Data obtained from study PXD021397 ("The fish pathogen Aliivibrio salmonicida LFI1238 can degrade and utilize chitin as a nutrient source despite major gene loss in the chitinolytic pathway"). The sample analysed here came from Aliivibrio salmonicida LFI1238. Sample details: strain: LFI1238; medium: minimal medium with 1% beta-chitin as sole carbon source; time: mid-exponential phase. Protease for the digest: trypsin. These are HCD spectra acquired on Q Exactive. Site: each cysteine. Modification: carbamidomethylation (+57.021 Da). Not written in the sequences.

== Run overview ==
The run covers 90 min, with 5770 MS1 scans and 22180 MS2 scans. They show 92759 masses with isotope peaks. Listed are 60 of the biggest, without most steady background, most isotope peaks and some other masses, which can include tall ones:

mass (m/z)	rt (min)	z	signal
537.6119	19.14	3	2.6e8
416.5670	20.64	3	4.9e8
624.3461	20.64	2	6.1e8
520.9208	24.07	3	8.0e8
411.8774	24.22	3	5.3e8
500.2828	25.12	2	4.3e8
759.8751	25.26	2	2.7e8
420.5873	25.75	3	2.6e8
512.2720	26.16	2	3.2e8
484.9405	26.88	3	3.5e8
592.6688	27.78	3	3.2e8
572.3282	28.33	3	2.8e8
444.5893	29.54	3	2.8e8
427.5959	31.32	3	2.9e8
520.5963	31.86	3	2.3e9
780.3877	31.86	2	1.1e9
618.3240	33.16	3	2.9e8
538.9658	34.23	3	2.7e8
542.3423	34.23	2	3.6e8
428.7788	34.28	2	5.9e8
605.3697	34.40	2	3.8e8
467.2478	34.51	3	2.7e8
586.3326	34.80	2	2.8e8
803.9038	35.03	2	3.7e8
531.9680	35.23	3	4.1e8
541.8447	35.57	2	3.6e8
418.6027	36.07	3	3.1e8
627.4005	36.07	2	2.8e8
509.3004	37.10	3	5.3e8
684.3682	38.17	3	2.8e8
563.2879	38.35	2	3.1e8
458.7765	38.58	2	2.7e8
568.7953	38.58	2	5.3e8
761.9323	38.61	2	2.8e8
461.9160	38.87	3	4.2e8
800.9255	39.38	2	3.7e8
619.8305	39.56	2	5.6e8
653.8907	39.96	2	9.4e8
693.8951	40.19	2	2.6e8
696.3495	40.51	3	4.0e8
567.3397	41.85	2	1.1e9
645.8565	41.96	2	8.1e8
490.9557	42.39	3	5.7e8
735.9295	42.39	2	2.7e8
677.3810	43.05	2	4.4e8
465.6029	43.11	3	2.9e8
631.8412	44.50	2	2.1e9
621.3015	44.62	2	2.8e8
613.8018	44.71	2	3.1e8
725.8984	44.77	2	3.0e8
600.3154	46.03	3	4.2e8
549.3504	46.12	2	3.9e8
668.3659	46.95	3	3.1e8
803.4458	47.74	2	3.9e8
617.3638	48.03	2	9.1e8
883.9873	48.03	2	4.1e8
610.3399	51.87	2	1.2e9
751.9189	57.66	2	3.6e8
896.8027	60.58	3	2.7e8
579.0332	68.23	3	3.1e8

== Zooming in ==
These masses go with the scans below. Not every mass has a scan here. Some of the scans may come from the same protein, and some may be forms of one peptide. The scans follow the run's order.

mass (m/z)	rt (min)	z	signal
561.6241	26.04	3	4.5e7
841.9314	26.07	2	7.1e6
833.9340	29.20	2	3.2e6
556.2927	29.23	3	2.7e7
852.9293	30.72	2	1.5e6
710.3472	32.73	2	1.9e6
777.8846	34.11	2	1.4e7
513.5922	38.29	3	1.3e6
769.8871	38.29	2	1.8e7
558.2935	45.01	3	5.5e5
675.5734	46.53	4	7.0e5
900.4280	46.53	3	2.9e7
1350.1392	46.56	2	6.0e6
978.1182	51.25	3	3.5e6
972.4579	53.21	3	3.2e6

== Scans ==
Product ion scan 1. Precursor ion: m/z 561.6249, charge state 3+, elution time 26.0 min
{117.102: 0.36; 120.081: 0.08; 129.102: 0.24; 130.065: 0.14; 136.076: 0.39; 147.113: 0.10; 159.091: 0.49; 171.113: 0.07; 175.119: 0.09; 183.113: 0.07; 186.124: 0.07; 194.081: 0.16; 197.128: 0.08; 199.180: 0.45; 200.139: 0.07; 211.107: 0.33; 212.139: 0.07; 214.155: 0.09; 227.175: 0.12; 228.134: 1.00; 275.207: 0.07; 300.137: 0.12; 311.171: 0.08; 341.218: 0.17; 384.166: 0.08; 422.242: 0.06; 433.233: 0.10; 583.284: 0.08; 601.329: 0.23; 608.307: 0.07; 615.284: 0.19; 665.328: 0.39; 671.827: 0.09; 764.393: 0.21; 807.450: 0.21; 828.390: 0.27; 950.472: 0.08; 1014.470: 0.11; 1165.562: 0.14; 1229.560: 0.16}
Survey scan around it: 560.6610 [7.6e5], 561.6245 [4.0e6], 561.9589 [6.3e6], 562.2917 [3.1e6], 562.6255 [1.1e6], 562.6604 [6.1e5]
Candidates:
1) VQIIGGTWYGGEM[Oxidation]KK, secure, 99%
Peak identities: {"147.113": "y1", "275.207": "y2", "422.242": "y3", "608.307": "y5", "665.328": "y6", "828.390": "y7", "1014.470": "y8", "1229.560": "y11", "615.284": "y11++", "671.827": "y12++", "228.134": "b2", "341.218": "b3", "129.102": "y1-H2O", "601.329": "y6-CH4SO", "764.393": "y7-CH4SO", "950.472": "y8-CH4SO", "1165.562": "y11-CH4SO", "583.284": "y11-CH4SO++", "211.107": "b2-NH3", "200.139": "a2", "171.113": "IG internal", "199.180": "II-CO internal", "227.175": "II internal", "136.076": "imm Y", "159.091": "imm W"}

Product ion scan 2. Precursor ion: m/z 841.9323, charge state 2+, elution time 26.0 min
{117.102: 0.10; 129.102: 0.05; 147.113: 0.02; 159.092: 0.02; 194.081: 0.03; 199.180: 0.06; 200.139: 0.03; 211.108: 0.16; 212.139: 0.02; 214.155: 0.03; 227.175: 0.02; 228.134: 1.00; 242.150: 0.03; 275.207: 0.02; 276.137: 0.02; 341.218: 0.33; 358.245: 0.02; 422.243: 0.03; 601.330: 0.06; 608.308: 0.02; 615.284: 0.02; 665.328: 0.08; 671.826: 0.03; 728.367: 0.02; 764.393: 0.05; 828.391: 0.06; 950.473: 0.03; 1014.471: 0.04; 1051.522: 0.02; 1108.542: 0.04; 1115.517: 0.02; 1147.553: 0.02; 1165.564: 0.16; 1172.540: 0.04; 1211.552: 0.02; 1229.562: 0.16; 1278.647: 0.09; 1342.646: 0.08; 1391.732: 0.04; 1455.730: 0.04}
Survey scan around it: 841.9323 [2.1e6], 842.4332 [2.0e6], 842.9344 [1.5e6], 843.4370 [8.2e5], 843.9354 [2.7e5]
The same neutral mass as scan 1, at another charge and at about the same time. Shared peaks include that scan's y3, y5, y6, y7, y8, y11, y11++ and y12++.
Candidates:
1) VQIIGGTWYGGEM[Oxidation]KK, secure, 99%
Peak identities: {"147.113": "y1", "275.207": "y2", "422.243": "y3", "608.308": "y5", "665.328": "y6", "828.391": "y7", "1014.471": "y8", "1115.517": "y9", "1172.540": "y10", "1229.562": "y11", "615.284": "y11++", "1342.646": "y12", "671.826": "y12++", "1455.730": "y13", "728.367": "y13++", "228.134": "b2", "341.218": "b3", "129.102": "y1-H2O", "358.245": "y3-CH4SO", "601.330": "y6-CH4SO", "764.393": "y7-CH4SO", "950.473": "y8-CH4SO", "1051.522": "y9-CH4SO", "1108.542": "y10-CH4SO", "1165.564": "y11-CH4SO", "1211.552": "y11-H2O", "1278.647": "y12-CH4SO", "1391.732": "y13-CH4SO", "211.108": "b2-NH3", "200.139": "a2", "199.180": "II-CO internal", "214.155": "QI-CO internal", "227.175": "II internal", "242.150": "QI internal", "276.137": "M[Oxidation]K internal", "159.092": "imm W"}

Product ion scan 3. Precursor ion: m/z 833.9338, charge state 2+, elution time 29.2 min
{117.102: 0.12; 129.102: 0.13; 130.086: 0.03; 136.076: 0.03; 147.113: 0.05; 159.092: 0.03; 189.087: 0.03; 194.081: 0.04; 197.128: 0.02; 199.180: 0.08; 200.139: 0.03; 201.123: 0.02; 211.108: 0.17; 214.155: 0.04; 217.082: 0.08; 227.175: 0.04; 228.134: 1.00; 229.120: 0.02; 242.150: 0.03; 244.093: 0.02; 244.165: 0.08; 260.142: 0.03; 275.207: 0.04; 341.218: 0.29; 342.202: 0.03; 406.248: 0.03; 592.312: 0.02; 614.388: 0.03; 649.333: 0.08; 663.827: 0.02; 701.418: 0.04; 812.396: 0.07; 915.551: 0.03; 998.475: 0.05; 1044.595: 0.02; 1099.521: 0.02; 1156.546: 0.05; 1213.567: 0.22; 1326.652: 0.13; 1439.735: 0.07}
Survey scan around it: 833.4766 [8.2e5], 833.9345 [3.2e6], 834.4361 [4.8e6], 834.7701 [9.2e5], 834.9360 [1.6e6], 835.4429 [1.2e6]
Relative to scan 2, the neutral mass is about 16.00 Da lighter. Shared peaks include scan 2's b2, b3, y1 and y2. Shifted by that mass: scan 2's y3 to 406.248, y5 to 592.312, y6 to 649.333, y7 to 812.396, y8 to 998.475.
Candidates:
1) VQIIGGTWYGGEMKK, secure, 99%
Peak identities: {"147.113": "y1", "275.207": "y2", "406.248": "y3", "592.312": "y5", "649.333": "y6", "812.396": "y7", "998.475": "y8", "1099.521": "y9", "1156.546": "y10", "1213.567": "y11", "1326.652": "y12", "663.827": "y12++", "1439.735": "y13", "228.134": "b2", "341.218": "b3", "129.102": "y1-H2O", "130.086": "y1-NH3", "211.108": "b2-NH3", "200.139": "a2", "199.180": "II-CO internal", "214.155": "QI-CO internal", "227.175": "II internal", "242.150": "QI internal", "244.093": "GGE internal", "260.142": "MK internal", "136.076": "imm Y", "159.092": "imm W"}
Likely interfering peptide: SEVENTQKEAIDLETISPELKK (3+), giving b2 217.082, y5 614.388, y6 701.418, y8 915.551, y9 1044.595

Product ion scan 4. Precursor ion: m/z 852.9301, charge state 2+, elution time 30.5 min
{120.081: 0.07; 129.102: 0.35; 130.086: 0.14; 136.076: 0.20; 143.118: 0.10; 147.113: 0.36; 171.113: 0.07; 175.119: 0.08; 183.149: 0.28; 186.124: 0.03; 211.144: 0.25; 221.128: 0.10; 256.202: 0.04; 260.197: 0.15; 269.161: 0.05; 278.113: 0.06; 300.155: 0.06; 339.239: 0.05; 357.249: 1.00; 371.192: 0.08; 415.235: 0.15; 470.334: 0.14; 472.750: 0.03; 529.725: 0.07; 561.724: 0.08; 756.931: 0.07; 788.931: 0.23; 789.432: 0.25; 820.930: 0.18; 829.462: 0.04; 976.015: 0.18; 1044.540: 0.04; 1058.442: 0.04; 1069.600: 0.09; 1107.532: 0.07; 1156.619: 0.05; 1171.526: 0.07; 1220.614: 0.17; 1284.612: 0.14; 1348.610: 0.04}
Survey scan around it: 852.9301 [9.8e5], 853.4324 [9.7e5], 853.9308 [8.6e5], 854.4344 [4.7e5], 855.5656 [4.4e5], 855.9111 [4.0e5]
Candidates:
1) KGMFAM[Dioxidation]M[Oxidation]NYLLPLK, outside chance, 20%
2) KGM[Oxidation]FAM[Dioxidation]MNYLLPLK, outside chance, 10%
3) KGM[Oxidation]FAMM[Dioxidation]NYLLPLK, outside chance, 10%
Peak identities under the best match: {"147.113": "y1", "260.197": "y2", "357.249": "y3", "470.334": "y4", "186.124": "b2", "561.724": "b9++", "1348.610": "b11", "129.102": "y1-H2O", "130.086": "y1-NH3", "339.239": "y3-H2O", "1058.442": "b9-CH4SO", "1171.526": "b10-CH4SO", "1284.612": "b11-CH4SO", "820.930": "precursor-CH4SO++", "120.081": "imm F", "136.076": "imm Y"}

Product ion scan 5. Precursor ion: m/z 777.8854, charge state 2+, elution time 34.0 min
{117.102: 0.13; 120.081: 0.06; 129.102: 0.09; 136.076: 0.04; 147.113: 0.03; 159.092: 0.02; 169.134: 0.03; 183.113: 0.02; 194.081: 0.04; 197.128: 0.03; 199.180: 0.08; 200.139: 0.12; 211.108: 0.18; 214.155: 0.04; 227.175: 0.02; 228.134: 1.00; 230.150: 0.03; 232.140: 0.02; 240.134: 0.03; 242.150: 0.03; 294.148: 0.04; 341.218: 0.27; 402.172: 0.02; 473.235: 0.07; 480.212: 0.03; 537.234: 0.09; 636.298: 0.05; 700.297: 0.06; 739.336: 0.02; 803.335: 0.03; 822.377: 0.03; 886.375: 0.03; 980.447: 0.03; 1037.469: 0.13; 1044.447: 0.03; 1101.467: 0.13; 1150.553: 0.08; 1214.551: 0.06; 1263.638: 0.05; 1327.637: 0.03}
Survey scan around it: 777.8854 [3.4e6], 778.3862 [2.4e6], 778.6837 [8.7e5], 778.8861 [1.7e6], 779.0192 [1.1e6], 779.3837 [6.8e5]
Against scan 2, the neutral mass is about 128.09 Da lighter. Shared peaks include that scan's b2, b3 and y1. Moved by the same mass: that scan's y3 to 294.148 (y2 here), y5 to 480.212 (y4 here), y6 to 537.234 (y5 here), y7 to 700.297 (y6 here), y8 to 886.375 (y7 here).
Candidates:
1) VQIIGGTWYGGEM[Oxidation]K, secure, 99%
Peak identities: {"147.113": "y1", "294.148": "y2", "480.212": "y4", "537.234": "y5", "700.297": "y6", "886.375": "y7", "1044.447": "y9", "1101.467": "y10", "1214.551": "y11", "1327.637": "y12", "228.134": "b2", "341.218": "b3", "129.102": "y1-H2O", "230.150": "y2-CH4SO", "473.235": "y5-CH4SO", "636.298": "y6-CH4SO", "822.377": "y7-CH4SO", "980.447": "y9-CH4SO", "1037.469": "y10-CH4SO", "1150.553": "y11-CH4SO", "1263.638": "y12-CH4SO", "211.108": "b2-NH3", "200.139": "a2", "199.180": "II-CO internal", "214.155": "QI-CO internal", "227.175": "II internal", "242.150": "QI internal", "136.076": "imm Y", "159.092": "imm W"}

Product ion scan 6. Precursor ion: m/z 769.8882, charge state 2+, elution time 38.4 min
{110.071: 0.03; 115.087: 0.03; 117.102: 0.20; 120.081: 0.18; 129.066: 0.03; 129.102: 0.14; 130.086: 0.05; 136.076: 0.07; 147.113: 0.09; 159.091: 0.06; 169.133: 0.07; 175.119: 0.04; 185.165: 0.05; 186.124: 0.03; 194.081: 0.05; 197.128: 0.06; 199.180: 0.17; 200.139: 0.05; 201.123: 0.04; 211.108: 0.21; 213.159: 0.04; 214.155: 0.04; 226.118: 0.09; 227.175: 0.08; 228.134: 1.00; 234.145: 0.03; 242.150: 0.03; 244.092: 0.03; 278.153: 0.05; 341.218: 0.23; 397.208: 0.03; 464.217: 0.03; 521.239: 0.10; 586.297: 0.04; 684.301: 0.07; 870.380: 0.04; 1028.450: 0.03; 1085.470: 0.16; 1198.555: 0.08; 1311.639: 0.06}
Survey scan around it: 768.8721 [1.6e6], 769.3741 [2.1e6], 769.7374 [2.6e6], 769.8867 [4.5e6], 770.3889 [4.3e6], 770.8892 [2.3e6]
Relative to scan 5, this peptide measures about 15.99 Da lighter. Shared peaks include scan 5's b2, b3 and y1. Shifted by that mass: scan 5's y2 to 278.153, y4 to 464.217, y5 to 521.239, y6 to 684.301, y7 to 870.380.
Candidates:
1) VQIIGGTWYGGEMK, secure, 99%
Peak identities: {"147.113": "y1", "278.153": "y2", "464.217": "y4", "521.239": "y5", "684.301": "y6", "870.380": "y7", "1028.450": "y9", "1085.470": "y10", "1198.555": "y11", "1311.639": "y12", "228.134": "b2", "341.218": "b3", "129.102": "y1-H2O", "130.086": "y1-NH3", "211.108": "b2-NH3", "200.139": "a2", "199.180": "II-CO internal", "214.155": "QI-CO internal", "227.175": "II internal", "242.150": "QI internal", "244.092": "GGE internal", "136.076": "imm Y", "159.091": "imm W"}

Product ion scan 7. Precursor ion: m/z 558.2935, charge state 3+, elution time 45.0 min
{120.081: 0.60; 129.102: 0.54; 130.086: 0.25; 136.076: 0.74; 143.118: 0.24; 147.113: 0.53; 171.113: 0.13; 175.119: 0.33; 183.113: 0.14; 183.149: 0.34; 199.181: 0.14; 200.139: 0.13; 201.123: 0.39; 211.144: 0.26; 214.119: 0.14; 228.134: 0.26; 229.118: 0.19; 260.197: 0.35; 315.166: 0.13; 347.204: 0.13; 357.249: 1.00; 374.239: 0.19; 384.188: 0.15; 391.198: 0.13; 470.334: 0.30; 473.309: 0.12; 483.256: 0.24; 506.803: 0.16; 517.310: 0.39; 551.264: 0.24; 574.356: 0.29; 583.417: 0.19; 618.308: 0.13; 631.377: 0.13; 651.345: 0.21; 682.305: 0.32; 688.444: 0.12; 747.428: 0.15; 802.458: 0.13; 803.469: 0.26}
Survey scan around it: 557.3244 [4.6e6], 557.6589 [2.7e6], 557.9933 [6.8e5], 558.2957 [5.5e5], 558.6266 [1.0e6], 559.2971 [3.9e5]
Candidates:
1) KGM[Oxidation]FAMMNYLLPLK, probable, 90%
2) KGMFAM[Oxidation]MNYLLPLK, outside chance, 5%
Peak identities under the best match: {"147.113": "y1", "260.197": "y2", "357.249": "y3", "470.334": "y4", "583.417": "y5", "551.264": "b5", "682.305": "b6", "129.102": "y1-H2O", "130.086": "y1-NH3", "618.308": "b6-CH4SO", "183.149": "LP-CO internal", "211.144": "LP internal", "391.198": "NYL internal", "120.081": "imm F", "136.076": "imm Y"}
Likely interfering peptide: VPTANVSVVDLTVNLK (3+), giving y3 374.239, y4 473.309, b5 483.256, y5 574.356

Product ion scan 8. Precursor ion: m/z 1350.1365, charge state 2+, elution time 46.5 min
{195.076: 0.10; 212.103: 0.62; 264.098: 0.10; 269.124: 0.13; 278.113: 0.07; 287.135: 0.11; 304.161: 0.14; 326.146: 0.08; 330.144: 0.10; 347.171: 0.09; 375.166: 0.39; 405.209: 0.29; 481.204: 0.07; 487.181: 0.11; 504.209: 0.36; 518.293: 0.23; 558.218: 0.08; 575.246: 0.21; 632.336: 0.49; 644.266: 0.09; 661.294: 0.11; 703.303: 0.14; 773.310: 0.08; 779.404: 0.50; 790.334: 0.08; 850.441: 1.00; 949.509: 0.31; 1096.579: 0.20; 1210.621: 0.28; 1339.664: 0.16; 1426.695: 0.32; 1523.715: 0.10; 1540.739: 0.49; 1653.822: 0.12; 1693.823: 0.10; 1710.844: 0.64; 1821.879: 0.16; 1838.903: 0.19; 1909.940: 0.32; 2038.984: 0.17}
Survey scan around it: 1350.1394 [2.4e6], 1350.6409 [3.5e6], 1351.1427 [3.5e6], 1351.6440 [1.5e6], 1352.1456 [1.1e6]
Candidates:
1) ATNPNYEAQGLNSENFVAFNLTER, secure, 99%
Peak identities: {"304.161": "y2", "405.209": "y3", "518.293": "y4", "632.336": "y5", "779.404": "y6", "850.441": "y7", "949.509": "y8", "1096.579": "y9", "1210.621": "y10", "1339.664": "y11", "1426.695": "y12", "1540.739": "y13", "1653.822": "y14", "1710.844": "y15", "1838.903": "y16", "1909.940": "y17", "2038.984": "y18", "287.135": "b3", "661.294": "b6", "790.334": "b7", "1523.715": "y13-NH3", "1693.823": "y15-NH3", "1821.879": "y16-NH3", "269.124": "b3-H2O", "481.204": "b5-NH3", "644.266": "b6-NH3", "773.310": "b7-NH3", "212.103": "NP internal", "278.113": "NY internal", "326.146": "NPN internal", "375.166": "PNY internal", "504.209": "PNYE internal", "575.246": "PNYEA internal", "703.303": "PNYEAQ internal"}

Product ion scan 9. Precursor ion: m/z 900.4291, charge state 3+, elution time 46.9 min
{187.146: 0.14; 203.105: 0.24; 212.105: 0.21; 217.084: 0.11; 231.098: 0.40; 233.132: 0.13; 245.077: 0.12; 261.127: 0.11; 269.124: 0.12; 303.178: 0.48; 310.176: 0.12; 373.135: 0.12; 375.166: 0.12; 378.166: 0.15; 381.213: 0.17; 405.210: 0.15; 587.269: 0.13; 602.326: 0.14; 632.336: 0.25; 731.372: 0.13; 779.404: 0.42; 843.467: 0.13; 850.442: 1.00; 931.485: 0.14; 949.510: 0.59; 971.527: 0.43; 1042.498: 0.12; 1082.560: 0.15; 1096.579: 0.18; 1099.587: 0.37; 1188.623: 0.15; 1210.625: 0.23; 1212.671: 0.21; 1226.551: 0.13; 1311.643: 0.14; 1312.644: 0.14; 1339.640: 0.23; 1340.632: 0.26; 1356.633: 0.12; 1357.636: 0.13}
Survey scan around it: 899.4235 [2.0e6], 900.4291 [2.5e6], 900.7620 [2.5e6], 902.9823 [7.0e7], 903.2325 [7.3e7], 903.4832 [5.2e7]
Same neutral mass as scan 8, at another charge and at about the same time. The peaks in common include scan 8's y3, y5, y6, y7, y8, y9 and y10.
Candidates:
1) ATNPNYEAQGLNSENFVAFNLTER, probable, 90%
Peak identities: {"405.210": "y3", "632.336": "y5", "779.404": "y6", "850.442": "y7", "949.510": "y8", "1096.579": "y9", "1210.625": "y10", "269.124": "b3-H2O", "203.105": "TE-CO internal", "212.105": "NP internal", "217.084": "SE internal", "231.098": "TE internal", "375.166": "PNY internal"}
Likely interfering peptide: LTDEQIQGALQALDQR (2+), giving y2 303.178, b5 587.269, y5 602.326, y7 843.467, y9 971.527, y10 1099.587, y11 1212.671

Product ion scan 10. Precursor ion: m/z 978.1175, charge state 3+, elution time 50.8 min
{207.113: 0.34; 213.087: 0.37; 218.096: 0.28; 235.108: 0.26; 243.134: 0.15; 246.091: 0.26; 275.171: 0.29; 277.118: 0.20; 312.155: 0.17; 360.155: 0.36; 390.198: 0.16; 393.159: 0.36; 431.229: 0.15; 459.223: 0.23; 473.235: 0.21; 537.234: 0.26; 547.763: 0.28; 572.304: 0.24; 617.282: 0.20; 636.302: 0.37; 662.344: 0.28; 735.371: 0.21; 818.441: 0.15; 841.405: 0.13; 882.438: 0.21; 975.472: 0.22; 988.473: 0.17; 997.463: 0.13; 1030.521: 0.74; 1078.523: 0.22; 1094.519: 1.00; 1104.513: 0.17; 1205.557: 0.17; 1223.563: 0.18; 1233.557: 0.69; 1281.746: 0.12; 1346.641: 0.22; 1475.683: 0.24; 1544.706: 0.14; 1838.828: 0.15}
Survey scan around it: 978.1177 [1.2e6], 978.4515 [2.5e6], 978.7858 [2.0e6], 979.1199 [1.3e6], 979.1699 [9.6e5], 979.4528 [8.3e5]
Candidates:
1) NMFIRPTDEELESFEPDFVVM[Oxidation]N[Deamidated]GAK, secure, 99%
Peak identities: {"275.171": "y3", "390.198": "y4", "537.234": "y5", "636.302": "y6", "735.371": "y7", "882.438": "y8", "997.463": "y9", "1094.519": "y10", "547.763": "y10++", "1223.563": "y11", "246.091": "b2", "393.159": "b3", "662.344": "b5", "975.472": "b8", "1104.513": "b9", "1233.557": "b10", "617.282": "b10++", "1346.641": "b11", "1475.683": "b12", "1838.828": "b15", "473.235": "y5-CH4SO", "572.304": "y6-CH4SO", "818.441": "y8-CH4SO", "1030.521": "y10-CH4SO", "1205.557": "y11-H2O", "1544.706": "b13-H2O", "218.096": "a2", "207.113": "SF-CO internal", "213.087": "PD internal", "235.108": "SF internal", "243.134": "EL internal", "277.118": "FE internal", "360.155": "PDF internal", "459.223": "PDFV internal"}

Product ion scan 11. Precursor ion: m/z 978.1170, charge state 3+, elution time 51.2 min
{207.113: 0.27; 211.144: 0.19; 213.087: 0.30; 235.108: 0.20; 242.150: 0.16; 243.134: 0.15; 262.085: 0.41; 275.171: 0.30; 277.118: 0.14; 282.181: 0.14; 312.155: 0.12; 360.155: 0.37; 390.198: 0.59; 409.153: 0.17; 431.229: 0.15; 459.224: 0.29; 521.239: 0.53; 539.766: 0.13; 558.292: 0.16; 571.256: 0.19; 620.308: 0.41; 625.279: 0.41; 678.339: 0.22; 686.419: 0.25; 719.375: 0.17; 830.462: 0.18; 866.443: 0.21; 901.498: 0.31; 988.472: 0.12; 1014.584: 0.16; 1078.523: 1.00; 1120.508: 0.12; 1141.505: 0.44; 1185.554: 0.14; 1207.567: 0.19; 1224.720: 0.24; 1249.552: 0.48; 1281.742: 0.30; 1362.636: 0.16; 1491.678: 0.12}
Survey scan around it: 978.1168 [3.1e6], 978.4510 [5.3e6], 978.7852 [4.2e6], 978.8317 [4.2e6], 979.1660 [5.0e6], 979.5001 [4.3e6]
Candidates:
1) NM[Oxidation]FIRPTDEELESFEPDFVVMN[Deamidated]GAK, secure, 99%
Peak identities: {"275.171": "y3", "390.198": "y4", "521.239": "y5", "620.308": "y6", "719.375": "y7", "866.443": "y8", "1078.523": "y10", "539.766": "y10++", "1207.567": "y11", "262.085": "b2", "409.153": "b3", "678.339": "b5", "1120.508": "b9", "1249.552": "b10", "625.279": "b10++", "1362.636": "b11", "1491.678": "b12", "1185.554": "b10-CH4SO", "207.113": "SF-CO internal", "213.087": "PD internal", "235.108": "SF internal", "243.134": "EL internal", "277.118": "FE internal", "360.155": "PDF internal", "459.224": "PDFV internal", "558.292": "PDFVV internal"}

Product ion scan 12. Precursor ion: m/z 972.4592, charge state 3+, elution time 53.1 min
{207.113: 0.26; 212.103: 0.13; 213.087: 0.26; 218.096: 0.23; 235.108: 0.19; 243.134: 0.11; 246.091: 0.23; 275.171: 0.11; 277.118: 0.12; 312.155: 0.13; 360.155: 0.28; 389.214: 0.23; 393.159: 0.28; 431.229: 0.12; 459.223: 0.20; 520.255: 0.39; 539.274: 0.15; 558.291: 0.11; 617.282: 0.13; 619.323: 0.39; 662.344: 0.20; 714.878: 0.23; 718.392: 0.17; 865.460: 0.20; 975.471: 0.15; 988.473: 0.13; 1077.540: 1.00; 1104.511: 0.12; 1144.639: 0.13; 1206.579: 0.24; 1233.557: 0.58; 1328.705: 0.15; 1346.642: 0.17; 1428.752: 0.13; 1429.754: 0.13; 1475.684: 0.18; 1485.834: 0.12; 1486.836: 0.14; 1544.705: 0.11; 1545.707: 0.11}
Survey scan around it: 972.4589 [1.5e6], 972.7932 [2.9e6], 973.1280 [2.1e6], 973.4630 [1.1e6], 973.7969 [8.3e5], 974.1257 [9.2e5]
Relative to scan 10, this peptide measures about 16.97 Da lighter. Shared peaks include that scan's b5, b8, b9, b10, b10++, b11, b12 and y3. Moved by the same mass: scan 10's y5 to 520.255, y6 to 619.323, y7 to 718.392, y8 to 865.460, y10 to 1077.540.
Candidates:
1) NMFIRPTDEELESFEPDFVVMNGAK, secure, 99%
Peak identities: {"275.171": "y3", "389.214": "y4", "520.255": "y5", "619.323": "y6", "718.392": "y7", "865.460": "y8", "1077.540": "y10", "539.274": "y10++", "1206.579": "y11", "246.091": "b2", "393.159": "b3", "662.344": "b5", "975.471": "b8", "1104.511": "b9", "1233.557": "b10", "617.282": "b10++", "1346.642": "b11", "1475.684": "b12", "1544.705": "b13-H2O", "218.096": "a2", "207.113": "SF-CO internal", "213.087": "PD internal", "235.108": "SF internal", "243.134": "EL internal", "277.118": "FE internal", "360.155": "PDF internal", "459.223": "PDFV internal", "558.291": "PDFVV internal", "1545.707": "b13-H2O M+1"}

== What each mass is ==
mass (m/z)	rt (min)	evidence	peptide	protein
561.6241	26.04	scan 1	VQIIGGTWYGGEM[Oxidation]KK	pckA
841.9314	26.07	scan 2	VQIIGGTWYGGEM[Oxidation]KK	pckA
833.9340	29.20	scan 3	VQIIGGTWYGGEMKK	pckA
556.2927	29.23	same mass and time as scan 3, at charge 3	VQIIGGTWYGGEMKK	pckA
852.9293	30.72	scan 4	KGMFAM[Dioxidation]M[Oxidation]NYLLPLK (only a guess)	pckA, if the peptide is right
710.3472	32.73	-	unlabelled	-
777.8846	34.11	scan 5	VQIIGGTWYGGEM[Oxidation]K	pckA
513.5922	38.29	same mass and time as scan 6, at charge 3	VQIIGGTWYGGEMK	pckA
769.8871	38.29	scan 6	VQIIGGTWYGGEMK	pckA
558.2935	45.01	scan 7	KGM[Oxidation]FAMMNYLLPLK (site uncertain)	pckA
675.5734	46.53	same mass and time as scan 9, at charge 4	ATNPNYEAQGLNSENFVAFNLTER	pckA
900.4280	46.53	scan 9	ATNPNYEAQGLNSENFVAFNLTER	pckA
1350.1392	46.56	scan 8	ATNPNYEAQGLNSENFVAFNLTER	pckA
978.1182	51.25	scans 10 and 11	NMFIRPTDEELESFEPDFVVM[Oxidation]N[Deamidated]GAK	pckA
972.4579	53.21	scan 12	NMFIRPTDEELESFEPDFVVMNGAK	pckA

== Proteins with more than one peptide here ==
- Scans 1, 2, 3, 5, 6, 7, 8, 9, 10, 11 and 12: 5 peptides of Phosphoenolpyruvate carboxykinase (ATP) (pckA, B6EGP7). These scans cover residues 150-226 of its 541 residues. Scan 4 may belong here too.